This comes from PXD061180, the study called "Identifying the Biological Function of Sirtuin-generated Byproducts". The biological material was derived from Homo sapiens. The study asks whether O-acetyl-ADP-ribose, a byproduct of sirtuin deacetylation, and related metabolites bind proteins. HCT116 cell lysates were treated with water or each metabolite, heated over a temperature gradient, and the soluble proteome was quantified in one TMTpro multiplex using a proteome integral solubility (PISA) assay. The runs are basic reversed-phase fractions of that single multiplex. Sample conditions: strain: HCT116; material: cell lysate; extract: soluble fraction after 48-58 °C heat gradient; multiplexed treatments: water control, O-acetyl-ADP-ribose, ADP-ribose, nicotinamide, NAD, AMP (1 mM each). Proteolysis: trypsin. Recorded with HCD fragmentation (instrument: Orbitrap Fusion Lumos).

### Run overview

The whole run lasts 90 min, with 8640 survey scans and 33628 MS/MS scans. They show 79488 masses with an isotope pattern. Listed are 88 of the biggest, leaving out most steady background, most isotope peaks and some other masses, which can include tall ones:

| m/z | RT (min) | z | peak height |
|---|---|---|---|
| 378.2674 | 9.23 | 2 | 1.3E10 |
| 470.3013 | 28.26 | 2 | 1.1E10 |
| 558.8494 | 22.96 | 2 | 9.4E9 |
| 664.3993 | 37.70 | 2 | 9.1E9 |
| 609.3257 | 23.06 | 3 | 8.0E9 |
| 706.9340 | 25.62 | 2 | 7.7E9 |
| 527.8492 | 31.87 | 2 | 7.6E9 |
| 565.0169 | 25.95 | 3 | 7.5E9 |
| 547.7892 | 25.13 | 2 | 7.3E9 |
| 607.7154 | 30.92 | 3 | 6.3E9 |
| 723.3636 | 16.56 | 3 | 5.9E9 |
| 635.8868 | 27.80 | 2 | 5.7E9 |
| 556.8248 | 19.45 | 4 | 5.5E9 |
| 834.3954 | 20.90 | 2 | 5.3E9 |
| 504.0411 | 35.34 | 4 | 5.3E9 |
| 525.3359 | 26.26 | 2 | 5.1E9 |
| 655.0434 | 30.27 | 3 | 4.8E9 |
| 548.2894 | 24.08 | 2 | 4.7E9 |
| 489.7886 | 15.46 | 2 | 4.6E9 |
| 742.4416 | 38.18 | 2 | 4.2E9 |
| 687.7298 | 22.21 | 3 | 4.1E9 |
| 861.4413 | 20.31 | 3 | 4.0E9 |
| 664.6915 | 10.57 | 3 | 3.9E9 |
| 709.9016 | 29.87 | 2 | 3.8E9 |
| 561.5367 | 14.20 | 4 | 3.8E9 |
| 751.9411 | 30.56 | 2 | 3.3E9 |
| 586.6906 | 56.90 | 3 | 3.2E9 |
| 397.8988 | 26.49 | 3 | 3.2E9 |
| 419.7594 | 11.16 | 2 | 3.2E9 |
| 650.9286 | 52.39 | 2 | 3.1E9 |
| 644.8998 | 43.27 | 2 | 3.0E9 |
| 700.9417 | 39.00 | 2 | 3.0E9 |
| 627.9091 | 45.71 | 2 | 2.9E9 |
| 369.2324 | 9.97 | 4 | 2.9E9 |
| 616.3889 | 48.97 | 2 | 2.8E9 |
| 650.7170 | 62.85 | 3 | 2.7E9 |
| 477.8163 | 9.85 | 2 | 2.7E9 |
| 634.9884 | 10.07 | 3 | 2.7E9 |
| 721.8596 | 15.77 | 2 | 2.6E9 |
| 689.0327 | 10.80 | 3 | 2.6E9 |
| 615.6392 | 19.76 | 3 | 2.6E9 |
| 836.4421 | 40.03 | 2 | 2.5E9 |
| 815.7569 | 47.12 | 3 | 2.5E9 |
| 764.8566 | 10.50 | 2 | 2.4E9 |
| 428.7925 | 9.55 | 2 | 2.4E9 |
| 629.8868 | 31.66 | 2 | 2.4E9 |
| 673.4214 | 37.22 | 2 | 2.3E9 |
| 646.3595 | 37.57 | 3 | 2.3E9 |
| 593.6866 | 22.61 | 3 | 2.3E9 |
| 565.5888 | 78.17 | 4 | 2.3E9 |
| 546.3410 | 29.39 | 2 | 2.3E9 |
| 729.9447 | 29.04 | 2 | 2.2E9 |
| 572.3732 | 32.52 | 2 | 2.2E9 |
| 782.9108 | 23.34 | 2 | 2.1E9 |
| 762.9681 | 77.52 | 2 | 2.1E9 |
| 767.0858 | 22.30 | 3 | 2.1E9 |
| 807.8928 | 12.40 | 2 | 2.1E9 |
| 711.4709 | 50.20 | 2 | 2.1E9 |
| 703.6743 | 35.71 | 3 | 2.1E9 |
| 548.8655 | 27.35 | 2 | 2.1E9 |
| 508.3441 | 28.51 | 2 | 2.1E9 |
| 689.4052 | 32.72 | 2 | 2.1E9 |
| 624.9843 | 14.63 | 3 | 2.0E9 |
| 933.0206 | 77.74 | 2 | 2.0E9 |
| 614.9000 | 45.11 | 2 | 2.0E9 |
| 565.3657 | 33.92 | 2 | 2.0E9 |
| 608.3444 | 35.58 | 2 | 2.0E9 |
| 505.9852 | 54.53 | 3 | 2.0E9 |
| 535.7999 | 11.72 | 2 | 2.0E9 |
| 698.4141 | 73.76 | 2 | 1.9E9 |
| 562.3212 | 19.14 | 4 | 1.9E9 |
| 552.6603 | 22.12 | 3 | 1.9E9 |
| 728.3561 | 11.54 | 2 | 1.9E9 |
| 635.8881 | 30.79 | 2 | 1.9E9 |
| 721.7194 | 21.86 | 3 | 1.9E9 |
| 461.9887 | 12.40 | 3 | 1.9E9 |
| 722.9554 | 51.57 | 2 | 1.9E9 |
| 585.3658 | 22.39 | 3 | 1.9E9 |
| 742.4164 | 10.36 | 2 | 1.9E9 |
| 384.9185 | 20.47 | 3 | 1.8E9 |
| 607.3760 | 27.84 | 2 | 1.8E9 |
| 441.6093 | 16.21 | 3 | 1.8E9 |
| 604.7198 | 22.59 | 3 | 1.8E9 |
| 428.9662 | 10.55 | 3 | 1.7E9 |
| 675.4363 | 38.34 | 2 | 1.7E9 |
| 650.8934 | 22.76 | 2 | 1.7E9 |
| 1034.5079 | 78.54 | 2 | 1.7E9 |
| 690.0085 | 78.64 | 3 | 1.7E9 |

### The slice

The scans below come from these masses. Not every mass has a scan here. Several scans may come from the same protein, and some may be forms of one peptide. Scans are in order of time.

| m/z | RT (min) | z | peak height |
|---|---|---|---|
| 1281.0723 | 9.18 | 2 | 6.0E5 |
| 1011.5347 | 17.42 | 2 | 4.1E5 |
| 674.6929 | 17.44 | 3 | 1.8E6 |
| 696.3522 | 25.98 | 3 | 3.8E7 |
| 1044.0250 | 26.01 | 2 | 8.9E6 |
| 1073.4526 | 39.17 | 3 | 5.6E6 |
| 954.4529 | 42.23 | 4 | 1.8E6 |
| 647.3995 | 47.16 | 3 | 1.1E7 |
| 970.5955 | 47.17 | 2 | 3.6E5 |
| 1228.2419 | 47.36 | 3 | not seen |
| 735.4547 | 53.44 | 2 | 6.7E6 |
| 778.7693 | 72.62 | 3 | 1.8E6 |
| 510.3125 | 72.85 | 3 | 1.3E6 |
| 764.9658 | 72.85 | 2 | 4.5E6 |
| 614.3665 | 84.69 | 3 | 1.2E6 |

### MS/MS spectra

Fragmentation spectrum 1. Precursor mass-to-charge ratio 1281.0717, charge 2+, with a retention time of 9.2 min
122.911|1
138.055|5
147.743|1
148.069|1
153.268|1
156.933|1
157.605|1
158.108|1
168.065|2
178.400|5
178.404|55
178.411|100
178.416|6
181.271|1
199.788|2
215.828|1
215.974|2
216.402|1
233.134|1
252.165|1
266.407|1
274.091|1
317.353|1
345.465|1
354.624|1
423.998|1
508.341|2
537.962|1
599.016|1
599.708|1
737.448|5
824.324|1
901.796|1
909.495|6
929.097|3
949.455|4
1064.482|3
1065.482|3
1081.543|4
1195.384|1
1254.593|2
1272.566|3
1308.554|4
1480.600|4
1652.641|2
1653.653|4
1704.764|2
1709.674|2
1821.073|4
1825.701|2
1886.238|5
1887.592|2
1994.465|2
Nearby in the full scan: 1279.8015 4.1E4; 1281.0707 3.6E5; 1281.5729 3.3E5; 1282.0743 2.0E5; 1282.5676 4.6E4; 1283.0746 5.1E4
Leading candidate: [TMTpro]-ERDEDDEDGDGDGDGATGK[TMTpro]
Assignment confidence: fairly high, 90%
Interpreted peaks:
y2 508.34
y5 737.45
y7 909.50
b5 949.46
b6 1064.48
b6 isotope 1065.48
y9 1081.54
prec-NH3++ 1272.57
b8 1308.55
b10 1480.60
b12 1652.64
b13 1709.67

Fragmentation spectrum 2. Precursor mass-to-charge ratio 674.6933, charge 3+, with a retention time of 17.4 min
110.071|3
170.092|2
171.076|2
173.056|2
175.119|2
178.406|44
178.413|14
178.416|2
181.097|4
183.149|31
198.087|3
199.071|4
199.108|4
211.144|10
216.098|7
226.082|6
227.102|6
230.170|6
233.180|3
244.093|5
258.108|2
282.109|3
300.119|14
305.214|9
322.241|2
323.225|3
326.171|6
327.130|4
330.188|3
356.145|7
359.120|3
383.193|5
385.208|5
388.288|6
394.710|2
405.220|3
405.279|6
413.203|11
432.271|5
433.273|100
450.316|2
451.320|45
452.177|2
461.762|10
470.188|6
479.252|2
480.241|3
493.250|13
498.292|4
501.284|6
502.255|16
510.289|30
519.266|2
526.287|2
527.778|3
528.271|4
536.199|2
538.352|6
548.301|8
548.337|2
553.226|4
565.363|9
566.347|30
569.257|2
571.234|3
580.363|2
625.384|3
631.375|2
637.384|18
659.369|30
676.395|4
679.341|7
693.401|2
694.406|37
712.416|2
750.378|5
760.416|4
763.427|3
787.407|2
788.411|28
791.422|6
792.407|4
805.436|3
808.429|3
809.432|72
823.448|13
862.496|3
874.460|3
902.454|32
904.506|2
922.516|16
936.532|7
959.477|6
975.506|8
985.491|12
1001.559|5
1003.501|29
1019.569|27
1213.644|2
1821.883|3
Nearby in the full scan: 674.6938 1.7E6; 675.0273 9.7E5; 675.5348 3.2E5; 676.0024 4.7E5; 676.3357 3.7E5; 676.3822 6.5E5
Leading candidate: [TMTpro]-QPEENTPLN[Deamidated]GADK[TMTpro]
Assignment confidence: high, 99%
Interpreted peaks:
N[Deamidated]G internal 173.06
TP-H2O internal 181.10
PL-CO internal 183.15
NT-H2O internal 198.09
TP internal 199.11
PL internal 211.14
NT internal 216.10
EN-H2O internal 226.08
PE internal 227.10
EN internal 244.09
whole tag 305.21
PLN[Deamidated] internal 326.17
PEE internal 356.15
N[Deamidated]GAD internal 359.12
PLN[Deamidated]G internal 383.19
y5++ 405.22
a1 405.28
b1 433.27
y1 451.32
y6++ 461.76
PEEN internal 470.19
y7-H2O++ 501.28
y7++ 510.29
y2-H2O 548.34
y2 566.35
PLN[Deamidated]GAD internal 569.26
PEENT internal 571.23
a3 631.38
y3 637.38
b3 659.37
y4-H2O 676.40
y4 694.41
a4 760.42
b4 788.41
y5-H2O 791.42
y5-NH3 792.41
y5 809.43
a5 874.46
b5 902.45
y6-H2O 904.51
y6 922.52
a6 975.51
b6-H2O 985.49
y7-H2O 1001.56
b6 1003.50
y7 1019.57
b8 1213.64

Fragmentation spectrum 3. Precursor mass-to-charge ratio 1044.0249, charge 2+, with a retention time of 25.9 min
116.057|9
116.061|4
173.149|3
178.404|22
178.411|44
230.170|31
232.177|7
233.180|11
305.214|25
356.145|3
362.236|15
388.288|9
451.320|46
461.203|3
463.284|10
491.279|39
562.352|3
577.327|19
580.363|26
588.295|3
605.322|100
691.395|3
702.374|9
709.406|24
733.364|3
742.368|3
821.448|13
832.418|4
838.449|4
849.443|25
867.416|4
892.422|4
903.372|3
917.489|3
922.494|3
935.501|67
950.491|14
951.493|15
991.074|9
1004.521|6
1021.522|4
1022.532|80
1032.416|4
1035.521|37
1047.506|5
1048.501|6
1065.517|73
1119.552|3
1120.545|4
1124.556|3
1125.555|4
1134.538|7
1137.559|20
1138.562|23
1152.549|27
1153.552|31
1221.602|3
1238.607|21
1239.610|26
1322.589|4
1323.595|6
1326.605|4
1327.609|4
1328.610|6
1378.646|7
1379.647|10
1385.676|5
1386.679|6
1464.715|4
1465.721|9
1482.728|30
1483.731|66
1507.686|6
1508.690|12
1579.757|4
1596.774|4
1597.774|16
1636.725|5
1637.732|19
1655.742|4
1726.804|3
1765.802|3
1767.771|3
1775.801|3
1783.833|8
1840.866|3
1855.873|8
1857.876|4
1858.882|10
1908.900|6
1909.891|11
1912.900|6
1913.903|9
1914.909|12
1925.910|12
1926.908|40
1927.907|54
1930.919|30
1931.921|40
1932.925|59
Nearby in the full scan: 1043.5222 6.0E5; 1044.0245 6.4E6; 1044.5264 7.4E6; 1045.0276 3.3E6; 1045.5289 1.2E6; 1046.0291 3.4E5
Leading candidate: [TMTpro]-GENPFTDSPEEEK[TMTpro]
Assignment confidence: high, 99%
Interpreted peaks:
whole tag 305.21
PEE internal 356.15
b1 362.24
y1 451.32
PFTD internal 461.20
a2 463.28
b2 491.28
y2-H2O 562.35
a3 577.33
y2 580.36
b3-NH3 588.30
b3 605.32
y3-H2O 691.40
b4 702.37
y3 709.41
a5 821.45
b5-NH3 832.42
y4 838.45
b5 849.44
y5-H2O 917.49
a6 922.49
y5 935.50
b6 950.49
b6 isotope 951.49
y6-H2O 1004.52
y6 1022.53
prec-NH3++ 1035.52
b7-H2O 1047.51
b7 1065.52
y7-H2O 1119.55
a8 1124.56
a8 isotope 1125.56
b8-H2O 1134.54
y7 1137.56
y7 isotope 1138.56
b8 1152.55
b8 isotope 1153.55
y8 1238.61
y8 isotope 1239.61
b10 1378.65
b10 isotope 1379.65
y9 1385.68
y9 isotope 1386.68
y10-H2O 1464.72
y10 1482.73
b11 1507.69
y11-NH3 1579.76
y11 1596.77
b12 1636.73

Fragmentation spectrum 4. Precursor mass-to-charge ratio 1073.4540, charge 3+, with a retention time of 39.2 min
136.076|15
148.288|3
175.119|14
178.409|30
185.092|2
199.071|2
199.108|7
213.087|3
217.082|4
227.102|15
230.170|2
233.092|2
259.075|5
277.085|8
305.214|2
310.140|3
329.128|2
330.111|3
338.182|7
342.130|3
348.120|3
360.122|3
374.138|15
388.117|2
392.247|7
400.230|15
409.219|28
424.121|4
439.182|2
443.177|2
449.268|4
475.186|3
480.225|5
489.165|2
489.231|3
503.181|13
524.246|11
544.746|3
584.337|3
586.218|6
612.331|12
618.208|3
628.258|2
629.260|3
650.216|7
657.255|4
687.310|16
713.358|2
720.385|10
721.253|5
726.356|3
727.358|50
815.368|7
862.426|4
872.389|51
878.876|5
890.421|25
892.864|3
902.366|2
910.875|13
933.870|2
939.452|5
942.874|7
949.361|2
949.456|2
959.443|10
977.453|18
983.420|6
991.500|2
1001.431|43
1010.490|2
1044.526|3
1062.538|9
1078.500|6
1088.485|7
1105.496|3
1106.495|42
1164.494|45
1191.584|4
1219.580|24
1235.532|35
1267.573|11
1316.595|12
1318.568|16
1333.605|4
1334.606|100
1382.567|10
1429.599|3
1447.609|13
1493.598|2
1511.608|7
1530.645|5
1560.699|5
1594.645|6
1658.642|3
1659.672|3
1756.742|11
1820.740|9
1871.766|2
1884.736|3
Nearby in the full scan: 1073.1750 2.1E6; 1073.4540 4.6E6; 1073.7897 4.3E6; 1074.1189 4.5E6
Leading candidate: [TMTpro]-SGYDYSELDPEM[Oxidation]EM[Oxidation]AYEGQYDAYR
Assignment confidence: high, 99%
Interpreted peaks:
imm Y 136.08
y1 175.12
DP-CO internal 185.09
SE-H2O internal 199.07
PE-CO internal 199.11
DP internal 213.09
SE internal 217.08
PE internal 227.10
EM[Oxidation]-H2O internal 259.08
EM[Oxidation] internal 277.09
whole tag 305.21
EM[Oxidation]A-H2O internal 330.11
y2 338.18
DPE internal 342.13
EM[Oxidation]A internal 348.12
PEM[Oxidation] internal 374.14
b1 392.25
y3 409.22
M[Oxidation]EM[Oxidation] internal 424.12
b2 449.27
DPEM[Oxidation] internal 489.17
PEM[Oxidation]E internal 503.18
y4 524.25
a3 584.34
b3 612.33
PEM[Oxidation]EM[Oxidation] internal 650.22
y5 687.31
PEM[Oxidation]EM[Oxidation]A internal 721.25
b4 727.36
y6 815.37
a5 862.43
y7 872.39
b5 890.42
y15-CH4SO++ 910.88
y15-H2O++ 933.87
y15++ 942.87
a6 949.46
b6-H2O 959.44
b6 977.45
y8-H2O 983.42
y8 1001.43
a7 1078.50
b7-H2O 1088.49
b7 1106.50
y9 1164.49
a8 1191.58
b8 1219.58
y10 1235.53
b9-H2O 1316.60
y11-CH4SO 1318.57
b9 1334.61
y11 1382.57
y12-CH4SO 1447.61
y12-H2O 1493.60
y12 1511.61
b11 1560.70
y13-CH4SO 1594.65
y13 1658.64
y15-CH4SO 1820.74
y15 1884.74

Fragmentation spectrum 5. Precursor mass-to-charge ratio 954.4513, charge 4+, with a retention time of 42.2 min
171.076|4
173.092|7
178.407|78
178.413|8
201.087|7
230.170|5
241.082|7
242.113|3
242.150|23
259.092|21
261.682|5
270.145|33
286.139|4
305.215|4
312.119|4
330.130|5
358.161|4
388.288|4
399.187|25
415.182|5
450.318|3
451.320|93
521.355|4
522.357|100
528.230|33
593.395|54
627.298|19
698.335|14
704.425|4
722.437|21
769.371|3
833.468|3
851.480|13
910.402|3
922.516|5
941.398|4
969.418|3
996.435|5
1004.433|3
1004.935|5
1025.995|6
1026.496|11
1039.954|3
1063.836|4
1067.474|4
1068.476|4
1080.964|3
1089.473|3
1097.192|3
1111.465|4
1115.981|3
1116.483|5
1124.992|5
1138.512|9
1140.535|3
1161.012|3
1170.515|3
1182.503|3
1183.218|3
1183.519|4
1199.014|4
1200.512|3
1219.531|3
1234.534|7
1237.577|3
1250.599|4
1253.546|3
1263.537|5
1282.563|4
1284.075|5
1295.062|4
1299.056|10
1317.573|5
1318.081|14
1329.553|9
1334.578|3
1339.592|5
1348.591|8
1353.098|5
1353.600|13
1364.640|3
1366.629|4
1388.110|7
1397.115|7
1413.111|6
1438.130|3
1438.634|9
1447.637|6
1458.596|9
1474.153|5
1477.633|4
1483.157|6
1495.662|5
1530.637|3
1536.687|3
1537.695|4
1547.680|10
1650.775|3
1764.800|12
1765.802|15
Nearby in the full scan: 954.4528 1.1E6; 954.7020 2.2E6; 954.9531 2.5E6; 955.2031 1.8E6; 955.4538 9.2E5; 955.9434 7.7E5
Leading candidate: [Acetyl]-AGVEEVAASGSHLNGDLDPDDREEGAASTAEEAAK[TMTpro]
Assignment confidence: high, 99%
Interpreted peaks:
b2 171.08
TA internal 173.09
AE internal 201.09
EE-H2O internal 241.08
a3 242.15
EE internal 259.09
y2++ 261.68
b3 270.15
GVE internal 286.14
whole tag 305.22
AEE-H2O internal 312.12
AEE internal 330.13
VEE internal 358.16
b4 399.19
GVEE internal 415.18
y1 451.32
y2 522.36
b5 528.23
y3 593.40
b6 627.30
b7 698.34
y4-H2O 704.43
y4 722.44
b8 769.37
y5-H2O 833.47
y5 851.48
y6 922.52
y17++ 1026.00
y17++ isotope 1026.50
b13 1250.60
b24++ 1253.55
b26++ 1317.57
b26++ isotope 1318.08
b27++ 1353.10
b27++ isotope 1353.60
b14 1364.64
b28-NH3++ 1388.11
b29-H2O++ 1438.13
b29-NH3++ 1438.63
b30-NH3++ 1474.15
b16 1536.69
b16 isotope 1537.70
b18 1764.80
b18 isotope 1765.80

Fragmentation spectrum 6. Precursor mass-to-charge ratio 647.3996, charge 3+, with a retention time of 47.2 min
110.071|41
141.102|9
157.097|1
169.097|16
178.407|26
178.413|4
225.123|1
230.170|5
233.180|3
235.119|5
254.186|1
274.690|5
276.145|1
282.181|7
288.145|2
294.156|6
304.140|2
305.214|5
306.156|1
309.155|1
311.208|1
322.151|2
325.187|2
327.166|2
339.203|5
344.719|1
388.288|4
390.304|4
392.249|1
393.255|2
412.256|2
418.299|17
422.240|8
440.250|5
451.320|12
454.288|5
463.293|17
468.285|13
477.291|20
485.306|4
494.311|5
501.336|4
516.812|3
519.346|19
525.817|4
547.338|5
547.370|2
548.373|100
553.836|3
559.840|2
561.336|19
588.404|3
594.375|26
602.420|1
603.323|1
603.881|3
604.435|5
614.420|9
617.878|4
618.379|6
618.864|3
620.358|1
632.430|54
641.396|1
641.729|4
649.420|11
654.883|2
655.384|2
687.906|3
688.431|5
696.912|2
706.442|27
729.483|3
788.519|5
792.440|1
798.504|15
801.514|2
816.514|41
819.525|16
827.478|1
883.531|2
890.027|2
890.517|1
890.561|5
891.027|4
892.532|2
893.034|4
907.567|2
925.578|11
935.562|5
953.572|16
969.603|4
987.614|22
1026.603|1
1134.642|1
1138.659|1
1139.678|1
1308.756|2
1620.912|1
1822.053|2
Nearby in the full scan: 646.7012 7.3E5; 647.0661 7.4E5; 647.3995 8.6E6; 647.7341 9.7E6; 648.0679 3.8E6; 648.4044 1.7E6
Leading candidate: [TMTpro]-ITLPSHPALGTPK[TMTpro]
Assignment confidence: high, 99%
Interpreted peaks:
imm H 110.07
PA-CO internal 141.10
PA internal 169.10
HP internal 235.12
y2++ 274.69
PAL internal 282.18
PSH-H2O internal 304.14
whole tag 305.21
HPA internal 306.16
PSH internal 322.15
PALG internal 339.20
y4-H2O++ 344.72
a1 390.30
b1 418.30
PALGT internal 440.25
y1 451.32
b6-H2O++ 468.29
b6++ 477.29
y7-H2O++ 485.31
y7++ 494.31
b2-H2O 501.34
b7-H2O++ 516.81
b2 519.35
b7++ 525.82
y2 548.37
y8-H2O++ 553.84
b8++ 561.34
PSHPAL internal 603.32
a3 604.44
b3-H2O 614.42
b9++ 617.88
b9++ isotope 618.38
b3 632.43
prec-H2O+++ 641.40
prec-NH3+++ 641.73
y3 649.42
y10++ 654.88
y10++ isotope 655.38
b11-H2O++ 687.91
y4-H2O 688.43
b11++ 696.91
y4 706.44
b4 729.48
a5 788.52
b5-H2O 798.50
y5-H2O 801.51
b5 816.51
y5 819.53
y6 890.56
a6 925.58
b6-H2O 935.56
b6 953.57
y7-H2O 969.60
y7 987.61
y10 1308.76

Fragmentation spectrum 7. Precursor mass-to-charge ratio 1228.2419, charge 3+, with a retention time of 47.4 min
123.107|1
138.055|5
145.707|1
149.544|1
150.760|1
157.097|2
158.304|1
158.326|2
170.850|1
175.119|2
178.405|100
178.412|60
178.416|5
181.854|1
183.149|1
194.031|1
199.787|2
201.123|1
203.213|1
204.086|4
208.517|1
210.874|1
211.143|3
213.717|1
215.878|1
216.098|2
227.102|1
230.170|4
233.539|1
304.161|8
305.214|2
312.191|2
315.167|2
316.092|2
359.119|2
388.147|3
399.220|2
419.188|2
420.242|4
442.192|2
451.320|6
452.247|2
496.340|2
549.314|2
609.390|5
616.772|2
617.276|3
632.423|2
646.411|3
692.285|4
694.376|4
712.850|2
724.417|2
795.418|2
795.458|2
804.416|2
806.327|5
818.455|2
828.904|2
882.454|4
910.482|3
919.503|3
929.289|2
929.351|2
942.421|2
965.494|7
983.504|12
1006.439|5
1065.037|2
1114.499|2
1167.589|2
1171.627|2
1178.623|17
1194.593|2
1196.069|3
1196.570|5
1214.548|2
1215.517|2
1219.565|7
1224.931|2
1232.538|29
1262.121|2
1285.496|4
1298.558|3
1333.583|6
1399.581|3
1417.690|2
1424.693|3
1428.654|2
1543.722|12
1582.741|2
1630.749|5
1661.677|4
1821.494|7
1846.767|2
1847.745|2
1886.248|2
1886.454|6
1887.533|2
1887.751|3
Leading candidate: [TMTpro]-M[Oxidation]ELTSTPSQESAGGDLQSPLTPESINGTDDER
Assignment confidence: high, 99%
Interpreted peaks:
y1 175.12
SAG internal 216.10
y2 304.16
whole tag 305.21
PLT internal 312.19
SIN internal 315.17
NGTD internal 388.15
SPLT internal 399.22
y3 419.19
PSQE internal 442.19
b1 452.25
y11++ 616.77
y6 692.29
b3 694.38
b4 795.42
y7 806.33
b5-CH4SO 818.46
b5 882.45
b6-CH4SO 919.50
b6-H2O 965.49
b6 983.50
y9 1006.44
b8 1167.59
y11-NH3 1215.52
y11 1232.54
y12 1333.58
b10 1424.69
y13-H2O 1428.65
y14 1543.72
y15 1630.75

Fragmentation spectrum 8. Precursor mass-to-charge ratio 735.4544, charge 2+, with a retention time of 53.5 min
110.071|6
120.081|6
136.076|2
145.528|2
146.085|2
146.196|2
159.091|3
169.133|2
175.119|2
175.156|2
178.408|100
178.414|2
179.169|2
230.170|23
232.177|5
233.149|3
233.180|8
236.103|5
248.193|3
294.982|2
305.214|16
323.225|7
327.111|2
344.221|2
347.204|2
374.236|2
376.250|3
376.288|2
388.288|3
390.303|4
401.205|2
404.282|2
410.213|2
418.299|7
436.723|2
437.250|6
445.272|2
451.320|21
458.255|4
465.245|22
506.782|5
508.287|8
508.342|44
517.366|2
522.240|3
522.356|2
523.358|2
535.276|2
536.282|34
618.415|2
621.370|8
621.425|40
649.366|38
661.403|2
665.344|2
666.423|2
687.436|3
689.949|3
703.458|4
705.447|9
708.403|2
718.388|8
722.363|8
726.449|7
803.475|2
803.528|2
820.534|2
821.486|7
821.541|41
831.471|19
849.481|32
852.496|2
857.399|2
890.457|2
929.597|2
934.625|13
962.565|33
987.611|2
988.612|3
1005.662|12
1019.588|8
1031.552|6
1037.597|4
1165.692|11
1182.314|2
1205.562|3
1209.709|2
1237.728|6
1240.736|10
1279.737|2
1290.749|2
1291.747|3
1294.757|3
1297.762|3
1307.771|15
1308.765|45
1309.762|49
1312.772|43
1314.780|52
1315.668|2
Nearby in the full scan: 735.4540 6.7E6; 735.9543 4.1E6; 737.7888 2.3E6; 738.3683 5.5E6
Leading candidate: [TMTpro]-C[Carbamidomethyl]AISILGK[TMTpro]
Assignment confidence: high, 98%
Interpreted peaks:
whole tag 305.21
a1 437.25
y1 451.32
b1 465.25
a2 508.29
y2 508.34
b2 536.28
a3 621.37
y3 621.43
b3 649.37
b4-H2O 718.39
prec-H2O++ 726.45
y5-H2O 803.53
a5 821.49
y5 821.54
b5-H2O 831.47
b5 849.48
y6 934.63
b6 962.57
y7 1005.66
b7 1019.59

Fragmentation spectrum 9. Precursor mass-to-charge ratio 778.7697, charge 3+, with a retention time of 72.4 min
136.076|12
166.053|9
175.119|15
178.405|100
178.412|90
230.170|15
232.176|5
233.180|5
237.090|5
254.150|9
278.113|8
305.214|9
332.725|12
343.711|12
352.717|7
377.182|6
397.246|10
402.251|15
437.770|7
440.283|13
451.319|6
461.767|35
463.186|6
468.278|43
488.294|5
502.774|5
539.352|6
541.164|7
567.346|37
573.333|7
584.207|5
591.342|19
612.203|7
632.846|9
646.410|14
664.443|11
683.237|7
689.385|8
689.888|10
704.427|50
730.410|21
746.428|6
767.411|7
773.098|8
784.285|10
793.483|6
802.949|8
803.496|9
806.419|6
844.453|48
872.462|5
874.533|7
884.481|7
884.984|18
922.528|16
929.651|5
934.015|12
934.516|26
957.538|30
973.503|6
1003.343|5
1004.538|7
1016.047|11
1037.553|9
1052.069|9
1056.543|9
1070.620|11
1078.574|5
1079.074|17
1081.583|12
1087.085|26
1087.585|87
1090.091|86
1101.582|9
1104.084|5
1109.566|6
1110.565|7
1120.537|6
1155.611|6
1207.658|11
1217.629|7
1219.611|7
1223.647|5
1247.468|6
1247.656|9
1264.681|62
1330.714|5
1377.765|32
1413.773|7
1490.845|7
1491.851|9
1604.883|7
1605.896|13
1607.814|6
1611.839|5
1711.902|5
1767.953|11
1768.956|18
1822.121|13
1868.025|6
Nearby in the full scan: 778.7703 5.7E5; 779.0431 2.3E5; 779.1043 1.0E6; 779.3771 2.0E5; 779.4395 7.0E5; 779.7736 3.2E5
Leading candidate: no peptide assigned

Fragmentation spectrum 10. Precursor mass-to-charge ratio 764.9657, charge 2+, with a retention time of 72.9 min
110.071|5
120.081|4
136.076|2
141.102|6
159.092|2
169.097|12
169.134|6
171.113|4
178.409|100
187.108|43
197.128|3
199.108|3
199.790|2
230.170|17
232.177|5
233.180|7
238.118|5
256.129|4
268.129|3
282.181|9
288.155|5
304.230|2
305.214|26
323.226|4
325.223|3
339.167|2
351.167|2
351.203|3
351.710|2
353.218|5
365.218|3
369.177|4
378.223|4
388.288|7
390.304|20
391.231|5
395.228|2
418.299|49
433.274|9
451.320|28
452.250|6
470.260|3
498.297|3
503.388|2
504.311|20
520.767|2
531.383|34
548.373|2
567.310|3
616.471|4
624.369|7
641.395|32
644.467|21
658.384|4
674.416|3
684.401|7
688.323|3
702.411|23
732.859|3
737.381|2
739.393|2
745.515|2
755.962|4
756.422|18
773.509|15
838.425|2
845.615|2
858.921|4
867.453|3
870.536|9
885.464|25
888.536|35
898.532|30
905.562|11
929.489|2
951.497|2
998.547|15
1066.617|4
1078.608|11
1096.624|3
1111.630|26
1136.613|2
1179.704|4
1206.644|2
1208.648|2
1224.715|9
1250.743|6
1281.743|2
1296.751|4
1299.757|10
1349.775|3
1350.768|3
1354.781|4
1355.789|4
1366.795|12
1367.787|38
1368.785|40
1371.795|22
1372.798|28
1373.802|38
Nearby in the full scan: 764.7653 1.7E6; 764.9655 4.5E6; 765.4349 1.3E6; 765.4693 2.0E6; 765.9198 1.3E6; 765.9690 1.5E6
Leading candidate: [TMTpro]-LLLETGM[Oxidation]K[TMTpro]
Assignment confidence: fairly high, 95%
Interpreted peaks:
whole tag 305.21
a1 390.30
b1 418.30
y1 451.32
a2 503.39
b2 531.38
a3 616.47
b3 644.47
y4-NH3 739.39
a4 745.52
prec-H2O++ 755.96
y4 756.42
b4 773.51
y5-H2O 867.45
y5 885.46
y6 998.55
b7 1078.61
y7 1111.63

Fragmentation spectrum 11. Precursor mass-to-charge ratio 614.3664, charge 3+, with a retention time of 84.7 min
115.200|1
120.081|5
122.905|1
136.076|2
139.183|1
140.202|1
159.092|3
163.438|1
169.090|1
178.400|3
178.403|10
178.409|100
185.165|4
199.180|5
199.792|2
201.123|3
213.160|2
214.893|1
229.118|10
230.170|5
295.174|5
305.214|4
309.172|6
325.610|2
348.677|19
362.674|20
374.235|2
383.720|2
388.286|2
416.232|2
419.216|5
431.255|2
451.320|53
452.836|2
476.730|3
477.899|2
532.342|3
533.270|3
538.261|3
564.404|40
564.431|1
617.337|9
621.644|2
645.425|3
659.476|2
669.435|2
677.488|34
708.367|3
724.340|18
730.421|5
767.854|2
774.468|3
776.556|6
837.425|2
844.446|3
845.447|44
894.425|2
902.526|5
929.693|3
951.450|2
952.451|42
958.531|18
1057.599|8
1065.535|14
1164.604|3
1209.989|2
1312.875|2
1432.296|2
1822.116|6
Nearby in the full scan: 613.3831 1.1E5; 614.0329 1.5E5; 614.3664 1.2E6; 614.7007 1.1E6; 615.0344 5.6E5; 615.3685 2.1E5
Leading candidate: [TMTpro]-C[Carbamidomethyl]GW[Oxidation]LDLVLLK[TMTpro]
Assignment confidence: low, 45%
Interpreted peaks:
imm W 159.09
whole tag 305.21
y1 451.32
y2 564.40
y3-H2O 659.48
y3 677.49
b3 724.34
y4 776.56
b4 837.43
b5 952.45
b6 1065.54
b7 1164.60

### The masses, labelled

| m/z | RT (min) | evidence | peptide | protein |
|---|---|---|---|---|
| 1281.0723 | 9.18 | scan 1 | [TMTpro]-ERDEDDEDGDGDGDGATGK[TMTpro] | METAP2 |
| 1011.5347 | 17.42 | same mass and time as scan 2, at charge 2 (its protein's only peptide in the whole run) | [TMTpro]-QPEENTPLN[Deamidated]GADK[TMTpro] | TTMP (rests on one peptide) |
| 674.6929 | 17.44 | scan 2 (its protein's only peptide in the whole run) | [TMTpro]-QPEENTPLN[Deamidated]GADK[TMTpro] | TTMP (rests on one peptide) |
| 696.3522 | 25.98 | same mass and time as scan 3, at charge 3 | [TMTpro]-GENPFTDSPEEEK[TMTpro] | AKAP8L |
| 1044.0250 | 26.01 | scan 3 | [TMTpro]-GENPFTDSPEEEK[TMTpro] | AKAP8L |
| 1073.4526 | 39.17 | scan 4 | [TMTpro]-SGYDYSELDPEM[Oxidation]EM[Oxidation]AYEGQYDAYR | AKAP8L |
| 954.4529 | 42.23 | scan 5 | [Acetyl]-AGVEEVAASGSHLNGDLDPDDREEGAASTAEEAAK[TMTpro] | METAP2 |
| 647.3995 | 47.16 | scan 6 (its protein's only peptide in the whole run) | [TMTpro]-ITLPSHPALGTPK[TMTpro] | SAP130 (rests on one peptide) |
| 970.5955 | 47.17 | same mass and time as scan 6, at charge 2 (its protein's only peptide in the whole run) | [TMTpro]-ITLPSHPALGTPK[TMTpro] | SAP130 (rests on one peptide) |
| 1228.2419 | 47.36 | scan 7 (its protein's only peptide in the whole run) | [TMTpro]-M[Oxidation]ELTSTPSQESAGGDLQSPLTPESINGTDDER | HOMER1 (rests on one peptide) |
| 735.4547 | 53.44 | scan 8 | [TMTpro]-C[Carbamidomethyl]AISILGK[TMTpro] | LDHB |
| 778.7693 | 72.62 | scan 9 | unassigned | - |
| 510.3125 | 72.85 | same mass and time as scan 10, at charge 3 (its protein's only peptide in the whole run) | [TMTpro]-LLLETGM[Oxidation]K[TMTpro] | ARHGAP17 (rests on one peptide) |
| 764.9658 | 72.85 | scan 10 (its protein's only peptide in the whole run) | [TMTpro]-LLLETGM[Oxidation]K[TMTpro] | ARHGAP17 (rests on one peptide) |
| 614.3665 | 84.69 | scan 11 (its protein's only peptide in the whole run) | [TMTpro]-C[Carbamidomethyl]GW[Oxidation]LDLVLLK[TMTpro] (only a guess) | ADSS2, if the peptide is right (rests on one peptide) |

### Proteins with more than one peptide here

- Scans 1 and 5: 2 peptides of Methionine aminopeptidase 2 (METAP2, P50579). These scans cover residues 2-36 and 80-98 of its 478 residues.
- Scans 3 and 4: 2 peptides of A-kinase anchor protein 8-like (AKAP8L, Q9ULX6). These scans cover residues 142-165 and 545-557 of its 646 residues.